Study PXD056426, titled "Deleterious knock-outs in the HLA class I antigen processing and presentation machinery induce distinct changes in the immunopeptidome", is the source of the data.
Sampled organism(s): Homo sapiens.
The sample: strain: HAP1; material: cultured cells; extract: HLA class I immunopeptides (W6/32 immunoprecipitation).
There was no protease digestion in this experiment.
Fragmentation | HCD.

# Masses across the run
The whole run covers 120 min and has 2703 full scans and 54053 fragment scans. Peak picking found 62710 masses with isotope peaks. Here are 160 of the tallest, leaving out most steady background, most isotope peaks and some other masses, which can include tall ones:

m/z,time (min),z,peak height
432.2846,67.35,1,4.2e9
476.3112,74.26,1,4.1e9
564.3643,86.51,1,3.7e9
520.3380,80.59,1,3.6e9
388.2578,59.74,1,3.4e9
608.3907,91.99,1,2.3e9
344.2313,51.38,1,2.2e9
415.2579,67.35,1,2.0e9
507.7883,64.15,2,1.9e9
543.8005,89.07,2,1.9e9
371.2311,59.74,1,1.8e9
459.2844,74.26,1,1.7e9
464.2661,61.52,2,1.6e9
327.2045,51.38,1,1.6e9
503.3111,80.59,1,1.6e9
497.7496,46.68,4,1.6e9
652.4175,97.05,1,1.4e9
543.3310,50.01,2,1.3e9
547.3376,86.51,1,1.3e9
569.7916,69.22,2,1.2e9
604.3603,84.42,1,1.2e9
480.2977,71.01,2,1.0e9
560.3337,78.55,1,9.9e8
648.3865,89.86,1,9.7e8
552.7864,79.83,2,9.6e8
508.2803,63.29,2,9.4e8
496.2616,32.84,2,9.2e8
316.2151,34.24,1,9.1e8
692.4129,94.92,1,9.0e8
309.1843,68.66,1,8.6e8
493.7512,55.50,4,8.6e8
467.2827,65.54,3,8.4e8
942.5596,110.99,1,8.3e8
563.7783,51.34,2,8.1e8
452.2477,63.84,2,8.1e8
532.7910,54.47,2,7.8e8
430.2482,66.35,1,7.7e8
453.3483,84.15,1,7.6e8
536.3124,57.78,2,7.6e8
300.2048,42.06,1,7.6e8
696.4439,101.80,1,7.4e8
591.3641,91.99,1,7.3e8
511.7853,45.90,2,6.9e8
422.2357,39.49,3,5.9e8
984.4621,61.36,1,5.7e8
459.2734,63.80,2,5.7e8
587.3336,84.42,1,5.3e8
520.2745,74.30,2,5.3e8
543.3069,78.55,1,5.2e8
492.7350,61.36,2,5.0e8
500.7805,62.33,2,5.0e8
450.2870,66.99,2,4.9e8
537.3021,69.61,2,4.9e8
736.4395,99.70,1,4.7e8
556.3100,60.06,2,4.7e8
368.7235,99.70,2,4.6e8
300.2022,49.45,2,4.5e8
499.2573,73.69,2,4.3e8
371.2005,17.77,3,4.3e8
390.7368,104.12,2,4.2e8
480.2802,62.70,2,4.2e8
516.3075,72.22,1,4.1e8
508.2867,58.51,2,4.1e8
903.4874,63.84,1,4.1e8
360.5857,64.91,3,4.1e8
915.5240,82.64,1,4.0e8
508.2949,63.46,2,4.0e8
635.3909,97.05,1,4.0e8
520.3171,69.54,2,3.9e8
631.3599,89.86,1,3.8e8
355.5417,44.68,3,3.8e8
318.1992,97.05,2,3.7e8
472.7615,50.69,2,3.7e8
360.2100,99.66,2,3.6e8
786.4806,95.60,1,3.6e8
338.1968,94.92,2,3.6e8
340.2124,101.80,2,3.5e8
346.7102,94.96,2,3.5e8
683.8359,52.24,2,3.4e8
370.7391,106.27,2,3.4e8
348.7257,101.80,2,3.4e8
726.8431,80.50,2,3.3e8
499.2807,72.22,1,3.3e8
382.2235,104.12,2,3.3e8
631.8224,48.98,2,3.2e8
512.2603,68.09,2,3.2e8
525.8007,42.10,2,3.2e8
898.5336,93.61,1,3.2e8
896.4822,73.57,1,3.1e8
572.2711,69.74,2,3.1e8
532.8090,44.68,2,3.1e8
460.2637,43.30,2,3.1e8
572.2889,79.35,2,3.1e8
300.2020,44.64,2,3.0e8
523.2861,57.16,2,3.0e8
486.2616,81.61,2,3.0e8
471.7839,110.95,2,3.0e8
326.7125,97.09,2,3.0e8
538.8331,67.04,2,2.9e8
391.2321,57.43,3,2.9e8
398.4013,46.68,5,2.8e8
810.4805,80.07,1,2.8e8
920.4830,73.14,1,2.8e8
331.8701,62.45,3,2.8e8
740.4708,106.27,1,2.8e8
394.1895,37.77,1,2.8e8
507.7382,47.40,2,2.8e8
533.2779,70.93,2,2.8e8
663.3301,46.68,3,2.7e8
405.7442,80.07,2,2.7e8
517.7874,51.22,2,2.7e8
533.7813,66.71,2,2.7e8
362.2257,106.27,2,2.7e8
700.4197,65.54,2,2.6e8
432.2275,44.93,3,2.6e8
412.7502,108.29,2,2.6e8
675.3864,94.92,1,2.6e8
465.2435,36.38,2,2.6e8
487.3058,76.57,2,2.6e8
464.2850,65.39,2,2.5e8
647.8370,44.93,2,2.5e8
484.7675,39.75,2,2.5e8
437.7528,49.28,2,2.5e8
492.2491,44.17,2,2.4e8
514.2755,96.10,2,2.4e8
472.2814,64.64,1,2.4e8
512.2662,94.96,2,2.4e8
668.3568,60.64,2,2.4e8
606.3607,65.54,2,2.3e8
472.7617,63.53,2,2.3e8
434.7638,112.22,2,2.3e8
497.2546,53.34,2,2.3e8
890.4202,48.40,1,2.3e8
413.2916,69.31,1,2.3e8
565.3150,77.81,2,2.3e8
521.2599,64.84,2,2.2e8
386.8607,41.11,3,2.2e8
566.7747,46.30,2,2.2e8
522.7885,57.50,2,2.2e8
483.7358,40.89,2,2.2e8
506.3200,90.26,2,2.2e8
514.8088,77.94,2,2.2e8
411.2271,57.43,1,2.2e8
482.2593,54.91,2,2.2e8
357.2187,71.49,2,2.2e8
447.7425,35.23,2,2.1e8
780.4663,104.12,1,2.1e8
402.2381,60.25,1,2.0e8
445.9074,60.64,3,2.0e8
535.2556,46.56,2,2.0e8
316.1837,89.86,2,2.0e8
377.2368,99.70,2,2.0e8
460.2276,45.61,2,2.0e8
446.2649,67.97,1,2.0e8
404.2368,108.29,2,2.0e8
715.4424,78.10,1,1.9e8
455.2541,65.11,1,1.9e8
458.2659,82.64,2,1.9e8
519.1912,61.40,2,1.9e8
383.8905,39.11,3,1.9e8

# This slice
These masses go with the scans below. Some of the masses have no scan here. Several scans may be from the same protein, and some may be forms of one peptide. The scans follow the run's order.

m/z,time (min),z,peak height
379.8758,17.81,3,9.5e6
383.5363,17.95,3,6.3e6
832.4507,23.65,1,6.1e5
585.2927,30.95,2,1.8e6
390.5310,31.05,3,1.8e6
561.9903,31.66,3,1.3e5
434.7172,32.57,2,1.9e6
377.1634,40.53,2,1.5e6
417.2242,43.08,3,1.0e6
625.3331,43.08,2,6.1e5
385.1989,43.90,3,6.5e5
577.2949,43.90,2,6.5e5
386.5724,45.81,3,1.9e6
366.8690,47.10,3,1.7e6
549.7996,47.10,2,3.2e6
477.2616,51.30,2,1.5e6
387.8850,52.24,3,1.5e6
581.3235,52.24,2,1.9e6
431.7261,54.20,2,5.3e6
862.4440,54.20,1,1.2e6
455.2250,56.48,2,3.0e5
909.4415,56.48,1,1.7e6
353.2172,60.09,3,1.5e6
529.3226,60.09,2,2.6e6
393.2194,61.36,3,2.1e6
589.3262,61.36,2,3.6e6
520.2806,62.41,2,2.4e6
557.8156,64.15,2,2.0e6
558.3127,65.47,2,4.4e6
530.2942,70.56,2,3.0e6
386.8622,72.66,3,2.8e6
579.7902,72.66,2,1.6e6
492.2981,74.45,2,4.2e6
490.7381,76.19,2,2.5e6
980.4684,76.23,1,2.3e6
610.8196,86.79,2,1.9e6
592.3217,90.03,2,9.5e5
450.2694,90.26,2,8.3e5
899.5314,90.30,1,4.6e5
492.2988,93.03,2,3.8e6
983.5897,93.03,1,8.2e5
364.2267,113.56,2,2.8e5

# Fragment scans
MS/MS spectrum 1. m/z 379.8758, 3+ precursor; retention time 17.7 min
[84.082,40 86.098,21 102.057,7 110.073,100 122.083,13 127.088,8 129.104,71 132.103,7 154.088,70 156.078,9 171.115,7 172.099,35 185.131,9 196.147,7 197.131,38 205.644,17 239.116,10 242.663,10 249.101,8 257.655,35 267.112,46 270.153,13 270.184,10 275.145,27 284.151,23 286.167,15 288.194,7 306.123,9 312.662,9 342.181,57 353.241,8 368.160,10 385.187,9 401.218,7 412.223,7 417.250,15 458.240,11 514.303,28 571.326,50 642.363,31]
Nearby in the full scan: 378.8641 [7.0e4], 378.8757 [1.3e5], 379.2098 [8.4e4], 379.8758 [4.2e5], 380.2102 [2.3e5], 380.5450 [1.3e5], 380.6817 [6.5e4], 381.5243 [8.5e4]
Peptide matches:
1) HETKAGPERL (99%)
Source protein: RNA polymerase I-specific transcription initiation factor RRN3 (RRN3, Q9NYV6)
Ion assignments:
- immonium K-NH3, 84.082
- immonium L/I, 86.098
- immonium E, 102.057
- immonium H, 110.073
- y1, 132.103
- a2, 239.116
- b2-H2O, 249.101
- y4 2+, 257.655
- b2, 267.112
- b5-H2O 2+, 275.145
- b5 2+, 284.151
- y5 2+, 286.167
- b6 2+, 312.662
- b3, 368.160
- y3, 417.250
- y4, 514.303
- y5, 571.326
- y6, 642.363

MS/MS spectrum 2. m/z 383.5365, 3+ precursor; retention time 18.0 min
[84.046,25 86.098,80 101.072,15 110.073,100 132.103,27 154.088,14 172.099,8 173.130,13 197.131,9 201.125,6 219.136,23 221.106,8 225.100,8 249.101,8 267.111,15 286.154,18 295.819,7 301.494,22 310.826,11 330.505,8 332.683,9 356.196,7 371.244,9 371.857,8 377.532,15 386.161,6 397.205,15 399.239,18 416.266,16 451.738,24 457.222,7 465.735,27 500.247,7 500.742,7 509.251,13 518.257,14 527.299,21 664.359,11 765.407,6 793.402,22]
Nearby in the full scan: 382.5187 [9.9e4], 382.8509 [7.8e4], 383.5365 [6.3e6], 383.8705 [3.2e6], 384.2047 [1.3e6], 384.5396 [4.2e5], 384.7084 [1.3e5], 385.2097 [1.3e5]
Peptide matches:
1) RELQHEHSL (99%)
Source protein: Protocadherin Fat 1 (FAT1, Q14517)
Ion assignments:
- immonium E-H2O, 84.046
- immonium L/I, 86.098
- immonium Q, 101.072
- immonium H, 110.073
- y1, 132.103
- y2-H2O, 201.125
- y2, 219.136
- internal HS, 225.100
- internal HE-H2O, 249.101
- internal HE, 267.111
- b2, 286.154
- b5 2+, 332.683
- y3, 356.196
- a3, 371.244
- parent-H2O 3+, 377.532
- b6 2+, 397.205
- b3, 399.239
- b7-NH3 2+, 457.222
- b7 2+, 465.735
- b8-H2O 2+, 500.247
- b8-NH3 2+, 500.742
- b8 2+, 509.251
- b4, 527.299
- b5, 664.359
- a6, 765.407
- b6, 793.402

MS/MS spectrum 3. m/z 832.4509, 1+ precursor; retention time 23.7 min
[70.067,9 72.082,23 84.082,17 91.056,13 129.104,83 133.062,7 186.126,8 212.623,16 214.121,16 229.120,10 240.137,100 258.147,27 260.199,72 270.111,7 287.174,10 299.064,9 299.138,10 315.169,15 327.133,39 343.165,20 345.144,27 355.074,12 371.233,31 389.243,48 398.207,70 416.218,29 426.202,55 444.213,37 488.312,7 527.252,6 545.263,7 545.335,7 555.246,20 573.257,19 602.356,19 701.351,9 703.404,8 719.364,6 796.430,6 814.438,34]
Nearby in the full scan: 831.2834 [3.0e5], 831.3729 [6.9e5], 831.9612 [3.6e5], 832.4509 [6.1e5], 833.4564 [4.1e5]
Peptide matches:
1) ETGGVEKL (99%)
Source protein: Double-strand-break repair protein rad21 homolog (RAD21, O60216)
Ion assignments:
- immonium V, 72.082
- immonium K-NH3, 84.082
- internal GGV, 214.121
- internal VE, 229.120
- internal EK-H2O, 240.137
- internal EK, 258.147
- y2, 260.199
- internal TGGV, 315.169
- b4-H2O, 327.133
- internal GGVE, 343.165
- b4, 345.144
- y3-H2O, 371.233
- y3, 389.243
- a5, 416.218
- b5-H2O, 426.202
- b5, 444.213
- y4, 488.312
- a6, 545.263
- y5, 545.335
- b6-H2O, 555.246
- b6, 573.257
- y6, 602.356
- b7, 701.351
- y7, 703.404
- parent-H2O, 814.438

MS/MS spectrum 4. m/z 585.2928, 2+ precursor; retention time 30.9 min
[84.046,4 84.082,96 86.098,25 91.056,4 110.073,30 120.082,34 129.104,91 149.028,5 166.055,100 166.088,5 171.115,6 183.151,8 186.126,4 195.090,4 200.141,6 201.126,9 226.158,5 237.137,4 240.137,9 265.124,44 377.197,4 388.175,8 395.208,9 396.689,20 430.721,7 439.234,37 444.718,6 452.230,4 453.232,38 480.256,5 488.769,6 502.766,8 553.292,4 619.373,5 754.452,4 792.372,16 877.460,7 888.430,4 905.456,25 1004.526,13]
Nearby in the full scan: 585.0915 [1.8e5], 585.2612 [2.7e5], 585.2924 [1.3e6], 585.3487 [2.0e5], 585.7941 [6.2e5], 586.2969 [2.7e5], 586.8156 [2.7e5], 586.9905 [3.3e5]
Peptide matches:
1) KEHGPENIVM(ox) (99%)
Source protein: Ras-related protein Rab-31 (RAB31, Q13636)
Ion assignments:
- immonium E-H2O, 84.046
- immonium K-NH3, 84.082
- immonium L/I, 86.098
- immonium H, 110.073
- y1, 166.055
- internal HG, 195.090
- y2-CH4SO, 201.126
- b2-H2O, 240.137
- y2, 265.124
- b3-H2O, 377.197
- b7-NH3 2+, 388.175
- b3, 395.208
- b7 2+, 396.689
- b8-NH3 2+, 444.718
- b4, 452.230
- b8 2+, 453.232
- b9 2+, 502.766
- parent-CH4SO 2+, 553.292
- b7, 792.372
- a8, 877.460
- b8-NH3, 888.430
- b8, 905.456
- b9, 1004.526

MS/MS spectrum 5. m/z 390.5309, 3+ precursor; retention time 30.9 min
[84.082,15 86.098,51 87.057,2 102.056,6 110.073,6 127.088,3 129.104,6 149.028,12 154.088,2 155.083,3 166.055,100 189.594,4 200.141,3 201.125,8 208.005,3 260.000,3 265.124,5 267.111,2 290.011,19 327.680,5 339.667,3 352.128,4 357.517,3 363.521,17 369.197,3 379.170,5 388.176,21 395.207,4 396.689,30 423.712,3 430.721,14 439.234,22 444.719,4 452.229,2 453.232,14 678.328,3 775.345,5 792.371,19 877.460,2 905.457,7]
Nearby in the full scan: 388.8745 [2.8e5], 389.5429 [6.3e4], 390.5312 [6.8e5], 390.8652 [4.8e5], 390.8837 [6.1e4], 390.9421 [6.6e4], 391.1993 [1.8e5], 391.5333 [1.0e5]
Same neutral mass as scan 4, in a different charge state and at about the same time. Shared peaks include that scan's b3, b4, b7, b7 2+, b8, b8 2+, y1 and y2.
Peptide matches:
1) KEHGPENIVM(ox) (99%)
Source protein: Ras-related protein Rab-31 (RAB31, Q13636)
Ion assignments:
- immonium K-NH3, 84.082
- immonium L/I, 86.098
- immonium N, 87.057
- immonium E, 102.056
- immonium H, 110.073
- internal GP-CO, 127.088
- internal GP, 155.083
- y1, 166.055
- b3-NH3 2+, 189.594
- y2-CH4SO, 201.125
- y2, 265.124
- internal EH, 267.111
- b6 2+, 339.667
- parent-CH4SO 3+, 369.197
- b7-NH3 2+, 388.176
- b3, 395.207
- b7 2+, 396.689
- b8-NH3 2+, 444.719
- b4, 452.229
- b8 2+, 453.232
- b6, 678.328
- b7, 792.371
- a8, 877.460
- b8, 905.457

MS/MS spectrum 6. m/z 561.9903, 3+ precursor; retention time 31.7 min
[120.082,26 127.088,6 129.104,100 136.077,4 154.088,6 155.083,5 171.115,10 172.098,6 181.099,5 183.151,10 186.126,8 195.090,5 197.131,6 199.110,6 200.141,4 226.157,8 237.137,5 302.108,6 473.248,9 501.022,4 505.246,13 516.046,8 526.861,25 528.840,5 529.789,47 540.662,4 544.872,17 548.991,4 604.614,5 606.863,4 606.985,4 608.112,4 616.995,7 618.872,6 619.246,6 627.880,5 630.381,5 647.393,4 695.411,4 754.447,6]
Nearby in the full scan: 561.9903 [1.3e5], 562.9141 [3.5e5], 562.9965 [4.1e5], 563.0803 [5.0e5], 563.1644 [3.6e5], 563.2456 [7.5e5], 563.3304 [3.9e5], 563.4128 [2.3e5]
Peptide matches: no peptide assigned

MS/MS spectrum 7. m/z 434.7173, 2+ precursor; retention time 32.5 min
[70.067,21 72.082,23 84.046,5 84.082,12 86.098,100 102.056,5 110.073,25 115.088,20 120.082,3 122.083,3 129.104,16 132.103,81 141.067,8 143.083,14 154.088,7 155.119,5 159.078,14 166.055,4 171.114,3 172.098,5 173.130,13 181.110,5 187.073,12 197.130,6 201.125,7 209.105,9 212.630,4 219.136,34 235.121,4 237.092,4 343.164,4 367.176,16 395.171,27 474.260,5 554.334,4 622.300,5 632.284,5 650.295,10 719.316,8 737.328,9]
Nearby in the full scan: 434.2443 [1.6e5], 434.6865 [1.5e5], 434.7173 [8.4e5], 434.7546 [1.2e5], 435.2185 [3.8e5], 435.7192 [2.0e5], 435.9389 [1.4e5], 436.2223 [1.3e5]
Peptide matches:
1) GEAHPSASL (99%)
Source protein: Transmembrane protein 209 (TMEM209, Q96SK2)
Ion assignments:
- immonium P, 70.067
- immonium E-H2O, 84.046
- immonium L/I, 86.098
- immonium E, 102.056
- immonium H, 110.073
- y1, 132.103
- a2, 159.078
- internal AH-CO, 181.110
- b2, 187.073
- y2-H2O, 201.125
- internal AH, 209.105
- y2, 219.136
- internal HP, 235.121
- internal PSAS, 343.164
- a4, 367.176
- b4, 395.171
- y5, 474.260
- a7, 622.300
- b7-H2O, 632.284
- b7, 650.295
- b8-H2O, 719.316
- b8, 737.328

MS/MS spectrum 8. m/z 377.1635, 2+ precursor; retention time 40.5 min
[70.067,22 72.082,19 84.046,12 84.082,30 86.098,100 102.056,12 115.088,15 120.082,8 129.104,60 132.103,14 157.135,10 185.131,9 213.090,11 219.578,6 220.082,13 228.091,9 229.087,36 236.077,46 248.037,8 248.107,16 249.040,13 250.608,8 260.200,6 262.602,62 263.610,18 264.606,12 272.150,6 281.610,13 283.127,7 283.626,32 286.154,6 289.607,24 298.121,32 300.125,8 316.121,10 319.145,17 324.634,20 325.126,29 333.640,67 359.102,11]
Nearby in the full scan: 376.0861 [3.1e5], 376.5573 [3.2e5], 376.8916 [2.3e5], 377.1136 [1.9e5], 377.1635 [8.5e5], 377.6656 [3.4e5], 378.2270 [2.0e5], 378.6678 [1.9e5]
Peptide matches: none found

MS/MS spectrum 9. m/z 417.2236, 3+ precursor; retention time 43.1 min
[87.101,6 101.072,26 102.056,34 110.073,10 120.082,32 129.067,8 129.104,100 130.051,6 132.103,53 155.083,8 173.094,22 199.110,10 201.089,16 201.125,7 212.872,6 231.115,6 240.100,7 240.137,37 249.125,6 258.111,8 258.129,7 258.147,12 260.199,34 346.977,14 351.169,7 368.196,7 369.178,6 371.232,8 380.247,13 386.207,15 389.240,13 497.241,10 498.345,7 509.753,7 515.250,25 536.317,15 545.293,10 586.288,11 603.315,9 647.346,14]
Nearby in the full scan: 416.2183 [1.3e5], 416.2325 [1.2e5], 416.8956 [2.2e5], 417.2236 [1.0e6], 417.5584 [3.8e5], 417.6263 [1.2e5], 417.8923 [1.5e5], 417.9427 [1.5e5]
Peptide matches:
1) KEQEAQFEKL (99%)
Source protein: Catenin delta-1 (CTNND1, O60716)
Ion assignments:
- immonium Q, 101.072
- immonium E, 102.056
- immonium F, 120.082
- y1, 132.103
- internal EA-CO, 173.094
- internal EA, 201.089
- internal EQ-H2O, 240.100
- b2-H2O, 240.137
- b4-H2O 2+, 249.125
- internal EQ, 258.111
- b4 2+, 258.129
- b2, 258.147
- y2, 260.199
- b3-NH3, 369.178
- y3-H2O, 371.232
- b3, 386.207
- y3, 389.240
- b4-H2O, 497.241
- b4, 515.250
- y4, 536.317
- b5, 586.288
- y5-NH3, 647.346

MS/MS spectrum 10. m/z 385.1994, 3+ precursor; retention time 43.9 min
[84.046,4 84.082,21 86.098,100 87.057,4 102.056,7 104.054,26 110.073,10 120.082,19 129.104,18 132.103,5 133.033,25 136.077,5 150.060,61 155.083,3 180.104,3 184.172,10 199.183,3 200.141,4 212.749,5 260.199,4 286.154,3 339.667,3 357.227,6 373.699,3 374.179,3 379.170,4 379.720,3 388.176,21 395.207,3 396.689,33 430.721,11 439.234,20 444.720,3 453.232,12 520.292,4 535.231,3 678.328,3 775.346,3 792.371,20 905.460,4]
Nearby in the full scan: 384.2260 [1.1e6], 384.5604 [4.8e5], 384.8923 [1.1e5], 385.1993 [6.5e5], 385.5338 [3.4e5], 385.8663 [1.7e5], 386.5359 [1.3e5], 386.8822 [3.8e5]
Against scan 5, this peptide measures about 15.99 Da lighter. Recurring here: that scan's b3, b6, b6 2+, b7, b7 2+, b8 and b8 2+. Shifted by that mass: scan 5's y1 to 150.060.
Peptide matches:
1) KEHGPENIVM (99%)
Source protein: Ras-related protein Rab-31 (RAB31, Q13636)
Ion assignments:
- immonium E-H2O, 84.046
- immonium K-NH3, 84.082
- immonium L/I, 86.098
- immonium N, 87.057
- immonium E, 102.056
- immonium M, 104.054
- immonium H, 110.073
- y1, 150.060
- internal GP, 155.083
- b6 2+, 339.667
- b7-NH3 2+, 388.176
- b3, 395.207
- b7 2+, 396.689
- b8-NH3 2+, 444.720
- b8 2+, 453.232
- b6, 678.328
- b7-NH3, 775.346
- b7, 792.371
- b8, 905.460

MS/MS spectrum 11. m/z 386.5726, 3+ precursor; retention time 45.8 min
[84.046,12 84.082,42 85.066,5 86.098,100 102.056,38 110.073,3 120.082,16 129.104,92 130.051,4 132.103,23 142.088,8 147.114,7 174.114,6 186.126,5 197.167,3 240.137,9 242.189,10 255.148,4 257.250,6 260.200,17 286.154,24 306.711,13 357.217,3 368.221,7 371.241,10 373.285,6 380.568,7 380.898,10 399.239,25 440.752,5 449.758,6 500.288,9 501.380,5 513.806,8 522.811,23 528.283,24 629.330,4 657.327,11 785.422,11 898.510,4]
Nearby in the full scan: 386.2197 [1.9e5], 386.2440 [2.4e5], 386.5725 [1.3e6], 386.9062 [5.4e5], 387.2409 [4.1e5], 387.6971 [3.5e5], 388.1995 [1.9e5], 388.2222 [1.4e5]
Peptide matches:
1) RELEEKIKL (99%)
Source protein: Protein Shroom4 (SHROOM4, Q9ULL8)
Ion assignments:
- immonium E-H2O, 84.046
- immonium K-NH3, 84.082
- immonium L/I, 86.098
- immonium E, 102.056
- y1, 132.103
- y2-H2O, 242.189
- y2, 260.200
- b2, 286.154
- y5-H2O 2+, 306.711
- a3, 371.241
- y3, 373.285
- parent-H2O 3+, 380.568
- parent-NH3 3+, 380.898
- b3, 399.239
- b7-H2O 2+, 440.752
- b7 2+, 449.758
- a4, 500.288
- y4, 501.380
- b8 2+, 513.806
- b4, 528.283
- a5, 629.330
- b5, 657.327
- b6, 785.422
- b7, 898.510

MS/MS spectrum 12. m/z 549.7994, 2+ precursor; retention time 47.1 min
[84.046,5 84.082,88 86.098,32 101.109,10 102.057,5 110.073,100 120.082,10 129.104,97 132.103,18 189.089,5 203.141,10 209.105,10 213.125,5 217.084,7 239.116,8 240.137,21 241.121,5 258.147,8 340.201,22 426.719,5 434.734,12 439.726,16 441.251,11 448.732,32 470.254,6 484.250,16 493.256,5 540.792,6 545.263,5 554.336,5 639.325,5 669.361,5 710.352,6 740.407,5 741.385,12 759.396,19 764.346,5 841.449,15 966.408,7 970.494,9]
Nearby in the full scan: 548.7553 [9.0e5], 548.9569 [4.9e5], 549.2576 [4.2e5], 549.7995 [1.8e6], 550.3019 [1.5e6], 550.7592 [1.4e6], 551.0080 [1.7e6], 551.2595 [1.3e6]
Peptide matches:
1) KETADITHAL (99%)
Source protein: Rab3 GTPase-activating protein catalytic subunit (RAB3GAP1, Q15042)
Ion assignments:
- immonium E-H2O, 84.046
- immonium K-NH3, 84.082
- immonium L/I, 86.098
- a1, 101.109
- immonium E, 102.057
- immonium H, 110.073
- y1, 132.103
- y2, 203.141
- internal HA, 209.105
- internal TH, 239.116
- b2-H2O, 240.137
- b2-NH3, 241.121
- b2, 258.147
- y3, 340.201
- b8-H2O 2+, 439.726
- y4, 441.251
- b8 2+, 448.732
- b9 2+, 484.250
- parent-H2O 2+, 540.792
- b5, 545.263
- y5, 554.336
- y6, 669.361
- y7, 740.407
- b7-H2O, 741.385
- b7, 759.396
- y8, 841.449
- y9, 970.494

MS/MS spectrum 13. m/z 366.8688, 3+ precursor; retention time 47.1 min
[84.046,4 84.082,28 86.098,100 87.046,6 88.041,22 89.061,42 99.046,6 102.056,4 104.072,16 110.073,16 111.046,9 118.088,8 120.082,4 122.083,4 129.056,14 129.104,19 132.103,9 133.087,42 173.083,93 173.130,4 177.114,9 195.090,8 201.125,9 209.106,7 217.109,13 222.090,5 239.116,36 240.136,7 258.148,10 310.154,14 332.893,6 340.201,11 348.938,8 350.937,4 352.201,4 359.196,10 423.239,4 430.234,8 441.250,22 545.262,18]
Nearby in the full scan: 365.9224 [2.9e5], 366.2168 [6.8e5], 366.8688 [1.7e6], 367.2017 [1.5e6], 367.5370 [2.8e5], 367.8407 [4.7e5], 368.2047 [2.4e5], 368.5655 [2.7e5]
Same neutral mass as scan 12, at another charge and at about the same time. The peaks in common include scan 12's b2, b5, y1, y3 and y4.
Peptide matches:
1) KETADITHAL (99%)
Source protein: Rab3 GTPase-activating protein catalytic subunit (RAB3GAP1, Q15042)
Ion assignments:
- immonium E-H2O, 84.046
- immonium K-NH3, 84.082
- immonium L/I, 86.098
- immonium D, 88.041
- immonium E, 102.056
- immonium H, 110.073
- y1, 132.103
- b2-H2O, 240.136
- b2, 258.148
- internal THA, 310.154
- y3, 340.201
- internal ITH, 352.201
- b3, 359.196
- y4-H2O, 423.239
- b4, 430.234
- y4, 441.250
- b5, 545.262

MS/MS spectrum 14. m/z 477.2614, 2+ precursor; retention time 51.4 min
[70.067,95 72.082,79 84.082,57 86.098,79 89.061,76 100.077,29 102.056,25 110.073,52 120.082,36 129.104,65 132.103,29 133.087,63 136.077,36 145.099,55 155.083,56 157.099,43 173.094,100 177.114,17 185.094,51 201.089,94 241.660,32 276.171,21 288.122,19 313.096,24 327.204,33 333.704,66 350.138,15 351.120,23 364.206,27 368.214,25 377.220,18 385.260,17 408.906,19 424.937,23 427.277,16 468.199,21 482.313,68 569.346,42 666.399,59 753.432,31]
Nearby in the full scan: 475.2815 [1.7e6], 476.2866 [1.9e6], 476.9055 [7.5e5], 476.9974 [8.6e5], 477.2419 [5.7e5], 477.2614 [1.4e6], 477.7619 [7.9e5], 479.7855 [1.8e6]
Peptide matches:
1) AESPSPPRL (99%)
Source protein: Motor neuron and pancreas homeobox protein 1 (MNX1, P50219)
Ion assignments:
- immonium P, 70.067
- immonium L/I, 86.098
- immonium E, 102.056
- y1, 132.103
- internal SP-CO, 157.099
- a2, 173.094
- internal SP, 185.094
- b2, 201.089
- y4 2+, 241.660
- y5-H2O 2+, 276.171
- b3, 288.122
- y6 2+, 333.704
- y7-H2O 2+, 368.214
- y7 2+, 377.220
- y3, 385.260
- y4, 482.313
- y5, 569.346
- y6, 666.399
- y7, 753.432

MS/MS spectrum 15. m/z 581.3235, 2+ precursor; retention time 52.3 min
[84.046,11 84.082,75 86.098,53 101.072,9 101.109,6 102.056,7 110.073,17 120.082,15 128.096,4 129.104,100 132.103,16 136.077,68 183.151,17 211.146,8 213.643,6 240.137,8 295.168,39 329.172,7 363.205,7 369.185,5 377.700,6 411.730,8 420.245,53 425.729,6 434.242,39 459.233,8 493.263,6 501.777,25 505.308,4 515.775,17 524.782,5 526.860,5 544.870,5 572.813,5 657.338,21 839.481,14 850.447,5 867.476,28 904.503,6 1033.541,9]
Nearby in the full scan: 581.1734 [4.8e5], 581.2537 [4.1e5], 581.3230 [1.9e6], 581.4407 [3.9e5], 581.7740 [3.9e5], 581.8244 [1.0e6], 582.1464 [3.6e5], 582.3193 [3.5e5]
Peptide matches:
1) KEQRDPIYL (99%)
Source protein: Disks large homolog 5 (DLG5, Q8TDM6)
Ion assignments:
- immonium E-H2O, 84.046
- immonium K-NH3, 84.082
- immonium L/I, 86.098
- immonium Q, 101.072
- a1, 101.109
- immonium E, 102.056
- y1, 132.103
- immonium Y, 136.077
- internal PI-CO, 183.151
- internal PI, 211.146
- b2-H2O, 240.137
- y2, 295.168
- b5 2+, 329.172
- b3-NH3, 369.185
- b6 2+, 377.700
- b7-NH3 2+, 425.729
- b7 2+, 434.242
- y4, 505.308
- b8 2+, 515.775
- parent-NH3 2+, 572.813
- b5, 657.338
- a7, 839.481
- b7-NH3, 850.447
- b7, 867.476
- y7, 904.503
- y8, 1033.541

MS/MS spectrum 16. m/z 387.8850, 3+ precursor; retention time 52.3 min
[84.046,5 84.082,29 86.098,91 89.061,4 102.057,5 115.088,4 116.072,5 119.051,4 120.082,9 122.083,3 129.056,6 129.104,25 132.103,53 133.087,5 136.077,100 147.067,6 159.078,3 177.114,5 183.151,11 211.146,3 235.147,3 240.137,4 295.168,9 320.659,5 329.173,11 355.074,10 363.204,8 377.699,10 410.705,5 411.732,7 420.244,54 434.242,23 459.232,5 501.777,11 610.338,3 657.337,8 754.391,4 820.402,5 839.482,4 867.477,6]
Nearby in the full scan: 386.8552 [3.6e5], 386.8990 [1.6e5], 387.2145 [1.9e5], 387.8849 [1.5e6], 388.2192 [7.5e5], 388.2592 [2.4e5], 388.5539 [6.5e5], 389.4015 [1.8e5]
Same neutral mass as scan 15, at another charge and at about the same time. The peaks in common include that scan's b5, b5 2+, b6 2+, b7, b7 2+, y1 and y2.
Peptide matches:
1) KEQRDPIYL (99%)
Source protein: Disks large homolog 5 (DLG5, Q8TDM6)
Ion assignments:
- immonium E-H2O, 84.046
- immonium K-NH3, 84.082
- immonium L/I, 86.098
- immonium E, 102.057
- y1, 132.103
- immonium Y, 136.077
- internal PI-CO, 183.151
- internal PI, 211.146
- b2-H2O, 240.137
- y2, 295.168
- b5-NH3 2+, 320.659
- b5 2+, 329.173
- b6 2+, 377.699
- b7 2+, 434.242
- b5, 657.337
- b6, 754.391
- a7, 839.482
- b7, 867.477

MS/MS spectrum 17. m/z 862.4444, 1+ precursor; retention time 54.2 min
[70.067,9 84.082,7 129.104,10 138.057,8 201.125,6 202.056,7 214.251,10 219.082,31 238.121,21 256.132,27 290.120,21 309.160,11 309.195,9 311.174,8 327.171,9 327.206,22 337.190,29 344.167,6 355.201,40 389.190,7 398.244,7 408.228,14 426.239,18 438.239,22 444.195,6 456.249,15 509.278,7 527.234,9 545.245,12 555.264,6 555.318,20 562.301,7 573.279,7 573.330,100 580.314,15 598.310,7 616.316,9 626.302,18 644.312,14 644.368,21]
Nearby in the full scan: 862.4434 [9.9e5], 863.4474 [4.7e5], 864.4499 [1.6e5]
Peptide matches:
1) AM(ox)APGTVTV (99%)
Source protein: Zinc finger protein ZFAT (ZFAT, Q9P243)
Ion assignments:
- immonium P, 70.067
- y2-H2O, 201.125
- b2, 219.082
- internal PGT-H2O, 238.121
- internal PGT, 256.132
- b3, 290.120
- internal APGT, 327.171
- internal PGTV, 355.201
- b5, 444.195
- internal PGTVT, 456.249
- b6-H2O, 527.234
- b6, 545.245
- y6-H2O, 555.318
- y6, 573.330
- b7-CH4SO, 580.314
- a7, 616.316
- b7-H2O, 626.302
- b7, 644.312
- y7, 644.368

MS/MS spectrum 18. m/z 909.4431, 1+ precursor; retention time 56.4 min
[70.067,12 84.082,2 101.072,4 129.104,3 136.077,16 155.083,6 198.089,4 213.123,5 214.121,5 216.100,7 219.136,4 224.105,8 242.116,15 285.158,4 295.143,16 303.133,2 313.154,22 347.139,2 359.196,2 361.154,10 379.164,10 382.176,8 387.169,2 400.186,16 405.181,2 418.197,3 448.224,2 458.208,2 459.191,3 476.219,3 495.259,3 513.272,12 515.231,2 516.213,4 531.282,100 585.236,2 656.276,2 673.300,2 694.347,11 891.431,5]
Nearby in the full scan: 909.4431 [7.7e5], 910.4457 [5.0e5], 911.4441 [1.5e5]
Peptide matches:
1) QSYPGSASL (99%)
Source protein: Homeobox protein DLX-1 (DLX1, P56177)
Ion assignments:
- immonium P, 70.067
- a1, 101.072
- immonium Y, 136.077
- internal PG, 155.083
- b2, 216.100
- y2, 219.136
- internal PGS-H2O, 224.105
- internal PGS, 242.116
- internal GSAS, 303.133
- internal PGSA, 313.154
- y4-H2O, 359.196
- b3, 379.164
- internal PGSAS, 400.186
- internal SYPG, 405.181
- a4, 448.224
- b4-H2O, 458.208
- b4-NH3, 459.191
- b4, 476.219
- y6-H2O, 513.272
- b5-H2O, 515.231
- b5-NH3, 516.213
- y6, 531.282
- b7-H2O, 673.300
- y7, 694.347
- parent-H2O, 891.431

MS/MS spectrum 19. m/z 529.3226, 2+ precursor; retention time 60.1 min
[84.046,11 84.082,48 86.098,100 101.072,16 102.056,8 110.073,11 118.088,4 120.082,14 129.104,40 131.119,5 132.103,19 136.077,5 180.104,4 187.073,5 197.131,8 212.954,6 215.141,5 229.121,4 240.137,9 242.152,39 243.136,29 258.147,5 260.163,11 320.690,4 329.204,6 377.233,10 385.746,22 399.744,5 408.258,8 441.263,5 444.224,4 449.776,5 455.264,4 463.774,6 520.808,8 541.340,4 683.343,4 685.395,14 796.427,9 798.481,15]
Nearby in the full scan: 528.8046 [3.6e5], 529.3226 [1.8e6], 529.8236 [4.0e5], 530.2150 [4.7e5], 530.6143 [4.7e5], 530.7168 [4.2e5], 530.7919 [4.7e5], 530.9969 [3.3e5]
Peptide matches:
1) KEKEGILQL (99%)
Source protein: Lysine-specific demethylase 5C (KDM5C, P41229) (or a close relative)
Ion assignments:
- immonium E-H2O, 84.046
- immonium K-NH3, 84.082
- immonium L/I, 86.098
- immonium Q, 101.072
- immonium E, 102.056
- y1, 132.103
- internal EG, 187.073
- b2-H2O, 240.137
- y2-H2O, 242.152
- y2-NH3, 243.136
- b2, 258.147
- y2, 260.163
- b7 2+, 399.744
- b8-NH3 2+, 455.264
- b8 2+, 463.774
- parent-NH3 2+, 520.808
- b6, 685.395
- b7, 798.481

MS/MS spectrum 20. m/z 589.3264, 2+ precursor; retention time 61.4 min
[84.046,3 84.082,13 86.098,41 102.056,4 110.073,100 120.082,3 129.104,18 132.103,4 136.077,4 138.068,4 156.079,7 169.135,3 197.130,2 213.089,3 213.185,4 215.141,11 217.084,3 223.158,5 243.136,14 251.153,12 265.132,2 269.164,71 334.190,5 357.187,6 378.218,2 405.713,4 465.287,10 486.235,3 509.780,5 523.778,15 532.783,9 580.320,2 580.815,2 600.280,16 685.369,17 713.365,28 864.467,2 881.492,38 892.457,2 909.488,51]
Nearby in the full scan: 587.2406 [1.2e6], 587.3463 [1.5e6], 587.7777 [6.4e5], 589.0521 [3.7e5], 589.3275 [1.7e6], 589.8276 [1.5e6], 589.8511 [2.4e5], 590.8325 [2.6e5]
Peptide matches:
1) REAENIPVHL (99%)
Source protein: Lysine-specific demethylase 5C (KDM5C, P41229)
Ion assignments:
- immonium E-H2O, 84.046
- immonium L/I, 86.098
- immonium E, 102.056
- immonium H, 110.073
- y1, 132.103
- internal PV-CO, 169.135
- internal PV, 197.130
- y2-H2O, 251.153
- y2, 269.164
- internal PVH, 334.190
- internal ENI, 357.187
- b7 2+, 405.713
- y4, 465.287
- b4, 486.235
- b9 2+, 523.778
- parent-H2O 2+, 580.320
- parent-NH3 2+, 580.815
- b5, 600.280
- a6, 685.369
- b6, 713.365
- a8, 881.492
- b8-NH3, 892.457
- b8, 909.488

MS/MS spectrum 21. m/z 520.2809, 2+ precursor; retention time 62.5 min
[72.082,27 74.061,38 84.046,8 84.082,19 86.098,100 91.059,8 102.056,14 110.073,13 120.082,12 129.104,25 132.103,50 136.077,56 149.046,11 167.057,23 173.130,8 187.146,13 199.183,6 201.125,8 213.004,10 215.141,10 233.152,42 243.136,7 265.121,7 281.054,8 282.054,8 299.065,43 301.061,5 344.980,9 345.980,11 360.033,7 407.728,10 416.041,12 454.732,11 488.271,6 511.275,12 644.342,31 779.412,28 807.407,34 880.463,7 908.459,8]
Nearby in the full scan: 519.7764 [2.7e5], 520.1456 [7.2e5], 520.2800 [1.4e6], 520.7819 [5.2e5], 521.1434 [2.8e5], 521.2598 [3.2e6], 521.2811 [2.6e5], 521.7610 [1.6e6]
Peptide matches:
1) RETISGYTL (90%)
Source protein: Protocadherin Fat 1 (FAT1, Q14517)
Ion assignments:
- immonium T, 74.061
- immonium E-H2O, 84.046
- immonium L/I, 86.098
- immonium E, 102.056
- y1, 132.103
- immonium Y, 136.077
- internal IS-CO, 173.130
- internal IS, 201.125
- y2-H2O, 215.141
- y2, 233.152
- internal YT, 265.121
- b8 2+, 454.732
- parent-H2O 2+, 511.275
- b6, 644.342
- a7, 779.412
- b7, 807.407
- a8, 880.463
- b8, 908.459

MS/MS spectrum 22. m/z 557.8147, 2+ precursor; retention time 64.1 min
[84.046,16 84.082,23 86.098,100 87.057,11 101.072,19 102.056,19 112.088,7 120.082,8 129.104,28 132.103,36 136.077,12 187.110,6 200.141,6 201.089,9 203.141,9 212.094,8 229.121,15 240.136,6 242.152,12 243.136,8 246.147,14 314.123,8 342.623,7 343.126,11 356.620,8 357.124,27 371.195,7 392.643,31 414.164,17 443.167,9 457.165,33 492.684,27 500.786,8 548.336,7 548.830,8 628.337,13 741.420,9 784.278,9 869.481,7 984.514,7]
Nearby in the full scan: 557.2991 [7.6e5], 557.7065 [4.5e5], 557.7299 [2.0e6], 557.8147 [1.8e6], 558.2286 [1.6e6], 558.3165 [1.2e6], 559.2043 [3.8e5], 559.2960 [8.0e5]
Peptide matches:
1) KELQELQNL (99%)
Source protein: Centlein (CNTLN, Q9NXG0)
Ion assignments:
- immonium E-H2O, 84.046
- immonium K-NH3, 84.082
- immonium L/I, 86.098
- immonium N, 87.057
- immonium Q, 101.072
- immonium E, 102.056
- y1, 132.103
- y2-NH3, 229.121
- b2-H2O, 240.136
- y2, 246.147
- internal ELQ, 371.195
- b5, 628.337
- b6, 741.420
- b7, 869.481

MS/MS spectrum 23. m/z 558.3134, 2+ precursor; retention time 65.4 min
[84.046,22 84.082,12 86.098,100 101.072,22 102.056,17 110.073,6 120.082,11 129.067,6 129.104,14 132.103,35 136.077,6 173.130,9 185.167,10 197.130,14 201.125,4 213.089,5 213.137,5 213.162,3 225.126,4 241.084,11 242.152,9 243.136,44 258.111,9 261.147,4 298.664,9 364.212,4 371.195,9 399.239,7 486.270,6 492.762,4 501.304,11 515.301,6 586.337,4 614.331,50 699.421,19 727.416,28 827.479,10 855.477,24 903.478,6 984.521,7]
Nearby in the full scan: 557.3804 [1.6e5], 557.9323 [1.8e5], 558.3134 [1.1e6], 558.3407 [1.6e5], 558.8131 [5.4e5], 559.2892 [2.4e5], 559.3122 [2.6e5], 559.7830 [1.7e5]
Peptide matches:
1) RELSQLQEL (99%)
Source protein: Kinesin heavy chain isoform 5C (KIF5C, O60282)
Ion assignments:
- immonium E-H2O, 84.046
- immonium L/I, 86.098
- immonium Q, 101.072
- immonium E, 102.056
- y1, 132.103
- internal LS-CO, 173.130
- internal LS, 201.125
- internal QL, 242.152
- y2-H2O, 243.136
- internal QE, 258.111
- y2, 261.147
- b5-H2O 2+, 298.664
- b6 2+, 364.212
- y3-H2O, 371.195
- b3, 399.239
- b4, 486.270
- b8 2+, 492.762
- a5, 586.337
- b5, 614.331
- a6, 699.421
- b6, 727.416
- a7, 827.479
- b7, 855.477
- b8, 984.521

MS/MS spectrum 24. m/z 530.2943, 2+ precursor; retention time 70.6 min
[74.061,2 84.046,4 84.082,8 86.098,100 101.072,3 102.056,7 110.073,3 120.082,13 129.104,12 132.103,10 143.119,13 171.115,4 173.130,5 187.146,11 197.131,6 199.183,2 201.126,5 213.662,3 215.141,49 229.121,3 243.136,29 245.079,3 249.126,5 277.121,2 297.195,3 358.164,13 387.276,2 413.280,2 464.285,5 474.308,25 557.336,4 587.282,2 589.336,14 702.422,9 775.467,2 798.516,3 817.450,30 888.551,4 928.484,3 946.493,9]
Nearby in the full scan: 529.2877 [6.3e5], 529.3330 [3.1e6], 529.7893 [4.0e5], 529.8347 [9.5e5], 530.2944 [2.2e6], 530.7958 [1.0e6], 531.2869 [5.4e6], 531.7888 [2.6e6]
Peptide matches:
1) LEDLDSRVL (99%)
Source protein: DNA (cytosine-5)-methyltransferase 1 (DNMT1, P26358)
Ion assignments:
- immonium E-H2O, 84.046
- immonium L/I, 86.098
- immonium E, 102.056
- y1, 132.103
- internal DL-CO, 201.126
- a2, 215.141
- internal DL, 229.121
- b2, 243.136
- internal ED, 245.079
- b3, 358.164
- y3, 387.276
- y4, 474.308
- y5, 589.336
- y6, 702.422
- y7, 817.450
- b8, 928.484
- y8, 946.493

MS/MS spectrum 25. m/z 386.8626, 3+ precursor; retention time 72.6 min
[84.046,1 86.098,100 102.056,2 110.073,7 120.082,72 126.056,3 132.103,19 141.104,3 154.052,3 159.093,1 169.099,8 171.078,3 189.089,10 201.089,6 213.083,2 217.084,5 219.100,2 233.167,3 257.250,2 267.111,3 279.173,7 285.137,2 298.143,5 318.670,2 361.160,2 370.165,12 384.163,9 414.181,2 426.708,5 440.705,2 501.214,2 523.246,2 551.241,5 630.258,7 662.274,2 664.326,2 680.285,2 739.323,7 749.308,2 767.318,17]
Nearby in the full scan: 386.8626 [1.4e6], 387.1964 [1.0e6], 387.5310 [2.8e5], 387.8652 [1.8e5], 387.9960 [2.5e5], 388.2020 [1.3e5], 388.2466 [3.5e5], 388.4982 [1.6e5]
Peptide matches:
1) SEFHEHIFL (99%)
Source protein: Small ribosomal subunit protein mS31 (MRPS31, Q92665)
Ion assignments:
- immonium E-H2O, 84.046
- immonium L/I, 86.098
- immonium E, 102.056
- immonium H, 110.073
- immonium F, 120.082
- y1, 132.103
- a2, 189.089
- b2, 217.084
- internal HE, 267.111
- y2, 279.173
- internal FH, 285.137
- b6 2+, 384.163
- internal EFH, 414.181
- b7 2+, 440.705
- b4, 501.214
- internal FHEH, 551.241
- b5, 630.258
- a6, 739.323
- b6-H2O, 749.308
- b6, 767.318

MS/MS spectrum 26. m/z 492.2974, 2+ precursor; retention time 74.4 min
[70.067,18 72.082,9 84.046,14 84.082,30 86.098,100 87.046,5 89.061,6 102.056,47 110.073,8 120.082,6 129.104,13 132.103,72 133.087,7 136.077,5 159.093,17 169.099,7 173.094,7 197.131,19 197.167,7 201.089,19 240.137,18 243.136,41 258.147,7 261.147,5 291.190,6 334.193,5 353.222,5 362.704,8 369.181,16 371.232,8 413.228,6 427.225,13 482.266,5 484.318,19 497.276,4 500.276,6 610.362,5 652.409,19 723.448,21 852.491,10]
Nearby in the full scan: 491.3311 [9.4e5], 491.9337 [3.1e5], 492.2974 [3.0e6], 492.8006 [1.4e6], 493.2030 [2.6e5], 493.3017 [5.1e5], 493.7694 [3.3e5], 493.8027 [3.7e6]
Peptide matches:
1) KEILPAAEI (99%)
Source protein: Origin recognition complex subunit 1 (ORC1, Q13415)
Ion assignments:
- immonium P, 70.067
- immonium E-H2O, 84.046
- immonium K-NH3, 84.082
- immonium L/I, 86.098
- immonium E, 102.056
- y1, 132.103
- internal PA, 169.099
- internal AE-CO, 173.094
- internal AE, 201.089
- b2-H2O, 240.137
- y2-H2O, 243.136
- b2, 258.147
- y2, 261.147
- b5 2+, 291.190
- b3-H2O, 353.222
- internal PAAE, 369.181
- b3, 371.232
- y5-H2O, 482.266
- b4, 484.318
- y5, 500.276
- b6, 652.409
- b7, 723.448
- b8, 852.491

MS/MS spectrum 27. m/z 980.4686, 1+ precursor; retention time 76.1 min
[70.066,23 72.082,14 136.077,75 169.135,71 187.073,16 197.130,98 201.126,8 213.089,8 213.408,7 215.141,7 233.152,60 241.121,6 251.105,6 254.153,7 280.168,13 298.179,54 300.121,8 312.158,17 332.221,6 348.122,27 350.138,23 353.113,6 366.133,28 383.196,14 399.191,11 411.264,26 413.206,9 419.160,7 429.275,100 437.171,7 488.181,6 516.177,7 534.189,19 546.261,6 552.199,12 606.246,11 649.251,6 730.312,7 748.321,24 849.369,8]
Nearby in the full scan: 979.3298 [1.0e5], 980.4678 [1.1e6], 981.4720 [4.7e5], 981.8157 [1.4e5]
Peptide matches:
1) GEYSDPVTL (99%)
Source protein: FSD1-like protein (FSD1L, Q9BXM9)
Ion assignments:
- immonium P, 70.066
- immonium V, 72.082
- immonium Y, 136.077
- internal PV-CO, 169.135
- b2, 187.073
- internal PV, 197.130
- internal VT, 201.126
- internal DP, 213.089
- y2-H2O, 215.141
- y2, 233.152
- internal YS, 251.105
- internal PVT-H2O, 280.168
- internal PVT, 298.179
- internal SDP, 300.121
- internal DPV, 312.158
- y3, 332.221
- internal YSD-H2O, 348.122
- b3, 350.138
- internal YSD, 366.133
- internal SDPV, 399.191
- y4-H2O, 411.264
- internal DPVT, 413.206
- b4-H2O, 419.160
- y4, 429.275
- b4, 437.171
- b5-H2O, 534.189
- b5, 552.199
- b6, 649.251
- b7-H2O, 730.312
- b7, 748.321
- b8, 849.369

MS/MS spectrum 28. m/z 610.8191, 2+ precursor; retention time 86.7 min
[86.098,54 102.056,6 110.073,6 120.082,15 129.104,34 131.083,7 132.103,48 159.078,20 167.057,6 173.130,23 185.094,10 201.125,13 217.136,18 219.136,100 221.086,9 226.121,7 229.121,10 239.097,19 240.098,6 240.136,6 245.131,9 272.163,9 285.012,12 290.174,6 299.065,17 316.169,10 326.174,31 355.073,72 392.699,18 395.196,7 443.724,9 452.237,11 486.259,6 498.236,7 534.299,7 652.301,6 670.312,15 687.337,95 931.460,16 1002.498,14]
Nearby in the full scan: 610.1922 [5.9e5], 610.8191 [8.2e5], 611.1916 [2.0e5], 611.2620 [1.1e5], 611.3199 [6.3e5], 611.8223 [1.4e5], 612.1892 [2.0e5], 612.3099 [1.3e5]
Peptide matches:
1) KELDSNPFASL (99%)
Source protein: Pyridoxine-5'-phosphate oxidase (PNPO, Q9NVS9)
Ion assignments:
- immonium L/I, 86.098
- immonium E, 102.056
- immonium F, 120.082
- internal AS-CO, 131.083
- y1, 132.103
- internal AS, 159.078
- y2-H2O, 201.125
- internal PF-CO, 217.136
- y2, 219.136
- internal LD, 229.121
- b2-H2O, 240.136
- internal PF, 245.131
- y3-H2O, 272.163
- y3, 290.174
- internal PFA, 316.169
- b7 2+, 392.699
- b4, 486.259
- y5, 534.299
- b6-NH3, 670.312
- b6, 687.337
- b8, 931.460
- b9, 1002.498

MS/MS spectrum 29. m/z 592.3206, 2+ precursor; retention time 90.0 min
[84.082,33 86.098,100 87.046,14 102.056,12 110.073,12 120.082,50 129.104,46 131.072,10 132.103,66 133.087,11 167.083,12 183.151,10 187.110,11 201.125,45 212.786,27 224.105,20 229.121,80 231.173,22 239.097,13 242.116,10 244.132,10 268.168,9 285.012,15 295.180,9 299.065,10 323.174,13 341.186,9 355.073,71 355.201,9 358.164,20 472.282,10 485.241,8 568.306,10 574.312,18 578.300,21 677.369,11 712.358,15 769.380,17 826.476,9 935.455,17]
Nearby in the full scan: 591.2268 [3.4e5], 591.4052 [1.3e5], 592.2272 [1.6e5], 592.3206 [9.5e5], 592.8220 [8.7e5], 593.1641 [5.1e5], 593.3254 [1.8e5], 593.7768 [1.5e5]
Peptide matches:
1) VEEPLGSGPSVL (99%)
Source protein: Lamin-B2 (LMNB2, Q03252)
Ion assignments:
- immonium L/I, 86.098
- immonium E, 102.056
- y1, 132.103
- internal SV, 187.110
- a2, 201.125
- internal SGP-H2O, 224.105
- b2, 229.121
- y2, 231.173
- internal SGP, 242.116
- internal PLG, 268.168
- internal GPSV, 341.186
- internal PLGS, 355.201
- b3, 358.164
- y5, 472.282
- b5, 568.306
- b7, 712.358
- b8, 769.380
- y9, 826.476
- b10-H2O, 935.455

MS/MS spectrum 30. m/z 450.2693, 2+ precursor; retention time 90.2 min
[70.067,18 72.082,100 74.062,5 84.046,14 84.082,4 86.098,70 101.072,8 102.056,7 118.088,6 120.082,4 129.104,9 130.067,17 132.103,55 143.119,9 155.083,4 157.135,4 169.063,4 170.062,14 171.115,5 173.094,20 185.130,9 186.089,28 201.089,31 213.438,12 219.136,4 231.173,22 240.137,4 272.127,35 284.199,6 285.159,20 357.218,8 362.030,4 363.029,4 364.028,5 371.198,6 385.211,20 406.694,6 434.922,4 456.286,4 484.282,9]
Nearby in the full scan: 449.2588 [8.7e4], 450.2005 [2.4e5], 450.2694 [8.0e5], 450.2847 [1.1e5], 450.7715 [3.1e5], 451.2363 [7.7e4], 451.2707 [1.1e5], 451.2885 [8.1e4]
Peptide matches:
1) AEALVGQVL (99%)
Source protein: Conserved oligomeric Golgi complex subunit 2 (COG2, Q14746)
Ion assignments:
- immonium V, 72.082
- immonium E-H2O, 84.046
- immonium L/I, 86.098
- immonium Q, 101.072
- immonium E, 102.056
- y1, 132.103
- internal AL-CO, 157.135
- a2, 173.094
- internal AL, 185.130
- internal GQ, 186.089
- b2, 201.089
- y2, 231.173
- b3, 272.127
- internal ALV, 284.199
- internal VGQ, 285.159
- a4, 357.218
- b4, 385.211
- a5, 456.286
- b5, 484.282

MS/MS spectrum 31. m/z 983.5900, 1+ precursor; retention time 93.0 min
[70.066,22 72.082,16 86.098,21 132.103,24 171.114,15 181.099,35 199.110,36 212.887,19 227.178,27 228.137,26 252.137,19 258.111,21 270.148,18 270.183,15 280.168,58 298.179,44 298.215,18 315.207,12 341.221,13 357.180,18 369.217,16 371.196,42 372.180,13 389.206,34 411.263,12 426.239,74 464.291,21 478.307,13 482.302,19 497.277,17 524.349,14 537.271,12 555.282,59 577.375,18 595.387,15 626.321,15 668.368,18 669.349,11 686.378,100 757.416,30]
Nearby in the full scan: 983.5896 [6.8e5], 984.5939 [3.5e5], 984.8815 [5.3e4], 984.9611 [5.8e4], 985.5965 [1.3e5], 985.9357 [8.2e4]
Peptide matches:
1) ILAPTVQEL (99%)
Source protein: ATP-dependent RNA helicase DDX1 (DDX1, Q92499)
Ion assignments:
- immonium P, 70.066
- immonium V, 72.082
- immonium L/I, 86.098
- y1, 132.103
- b2, 227.178
- internal APT-H2O, 252.137
- internal APT, 270.148
- internal PTV-H2O, 280.168
- internal PTV, 298.179
- b3, 298.215
- internal VQE, 357.180
- internal APTV, 369.217
- y3-H2O, 371.196
- y3, 389.206
- internal PTVQ, 426.239
- b5-H2O, 478.307
- internal PTVQE, 555.282
- b6-H2O, 577.375
- b6, 595.387
- y6-H2O, 668.368
- y6-NH3, 669.349
- y6, 686.378
- y7, 757.416

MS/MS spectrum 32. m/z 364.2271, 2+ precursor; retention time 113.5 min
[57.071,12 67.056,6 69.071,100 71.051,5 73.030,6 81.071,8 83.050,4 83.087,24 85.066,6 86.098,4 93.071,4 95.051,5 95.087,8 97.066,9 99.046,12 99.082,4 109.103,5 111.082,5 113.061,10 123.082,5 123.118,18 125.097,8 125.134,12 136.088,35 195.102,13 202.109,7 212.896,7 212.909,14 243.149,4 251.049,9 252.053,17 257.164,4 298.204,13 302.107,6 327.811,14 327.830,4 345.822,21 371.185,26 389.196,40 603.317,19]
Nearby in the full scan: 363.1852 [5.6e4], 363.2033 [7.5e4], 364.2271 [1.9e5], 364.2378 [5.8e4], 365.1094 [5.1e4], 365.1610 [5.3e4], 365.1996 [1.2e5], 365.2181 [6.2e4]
Peptide matches: no peptide assigned

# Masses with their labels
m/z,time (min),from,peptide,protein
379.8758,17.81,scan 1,HETKAGPERL,RRN3
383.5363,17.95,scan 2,RELQHEHSL,FAT1
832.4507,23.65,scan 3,ETGGVEKL,RAD21
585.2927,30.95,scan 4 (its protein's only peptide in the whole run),KEHGPENIVM(ox),RAB31 (rests on one peptide)
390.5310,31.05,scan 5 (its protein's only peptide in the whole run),KEHGPENIVM(ox),RAB31 (rests on one peptide)
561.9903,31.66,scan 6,unassigned,-
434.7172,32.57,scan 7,GEAHPSASL,TMEM209
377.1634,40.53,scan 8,unassigned,-
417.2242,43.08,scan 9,KEQEAQFEKL,CTNND1
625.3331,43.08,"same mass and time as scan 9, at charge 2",KEQEAQFEKL,CTNND1
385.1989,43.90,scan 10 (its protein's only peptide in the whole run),KEHGPENIVM,RAB31 (rests on one peptide)
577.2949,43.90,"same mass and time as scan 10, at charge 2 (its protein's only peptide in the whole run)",KEHGPENIVM,RAB31 (rests on one peptide)
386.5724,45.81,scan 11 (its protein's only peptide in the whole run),RELEEKIKL,SHROOM4 (rests on one peptide)
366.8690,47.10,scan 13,KETADITHAL,RAB3GAP1
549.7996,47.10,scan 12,KETADITHAL,RAB3GAP1
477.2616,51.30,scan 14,AESPSPPRL,MNX1
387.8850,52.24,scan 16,KEQRDPIYL,DLG5
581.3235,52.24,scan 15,KEQRDPIYL,DLG5
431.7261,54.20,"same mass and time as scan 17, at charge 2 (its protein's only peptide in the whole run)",AM(ox)APGTVTV,ZFAT (rests on one peptide)
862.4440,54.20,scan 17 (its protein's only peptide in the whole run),AM(ox)APGTVTV,ZFAT (rests on one peptide)
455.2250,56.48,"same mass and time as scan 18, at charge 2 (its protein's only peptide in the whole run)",QSYPGSASL,DLX1 (rests on one peptide)
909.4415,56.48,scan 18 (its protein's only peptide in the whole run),QSYPGSASL,DLX1 (rests on one peptide)
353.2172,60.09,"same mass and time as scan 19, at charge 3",KEKEGILQL,KDM5C (or a close relative)
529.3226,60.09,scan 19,KEKEGILQL,KDM5C (or a close relative)
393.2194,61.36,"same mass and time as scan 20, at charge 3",REAENIPVHL,KDM5C
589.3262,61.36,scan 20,REAENIPVHL,KDM5C
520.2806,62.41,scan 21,RETISGYTL,FAT1
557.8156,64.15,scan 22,KELQELQNL,CNTLN
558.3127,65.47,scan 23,RELSQLQEL,KIF5C
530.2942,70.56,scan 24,LEDLDSRVL,DNMT1
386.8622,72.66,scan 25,SEFHEHIFL,MRPS31
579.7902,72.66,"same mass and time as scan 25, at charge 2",SEFHEHIFL,MRPS31
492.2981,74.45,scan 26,KEILPAAEI,ORC1
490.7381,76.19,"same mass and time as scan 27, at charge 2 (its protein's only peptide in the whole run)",GEYSDPVTL,FSD1L (rests on one peptide)
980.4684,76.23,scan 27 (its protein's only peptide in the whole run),GEYSDPVTL,FSD1L (rests on one peptide)
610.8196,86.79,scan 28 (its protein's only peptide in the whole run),KELDSNPFASL,PNPO (rests on one peptide)
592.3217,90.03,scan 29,VEEPLGSGPSVL,LMNB2
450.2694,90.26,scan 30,AEALVGQVL,COG2
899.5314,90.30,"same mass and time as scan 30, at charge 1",AEALVGQVL,COG2
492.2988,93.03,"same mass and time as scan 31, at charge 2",ILAPTVQEL,DDX1
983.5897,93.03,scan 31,ILAPTVQEL,DDX1
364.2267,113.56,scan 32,unassigned,-

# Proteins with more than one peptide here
- Scans 2 and 21: 2 peptides of Protocadherin Fat 1 (FAT1, Q14517). These scans cover residues 885-893 and 3400-3408 of its 4588 residues.
- Scans 19 and 20: 2 peptides of Lysine-specific demethylase 5C (KDM5C, P41229). These scans cover residues 1007-1016 and 1156-1164 of its 1560 residues. 1 of the peptides could also come from a close relative.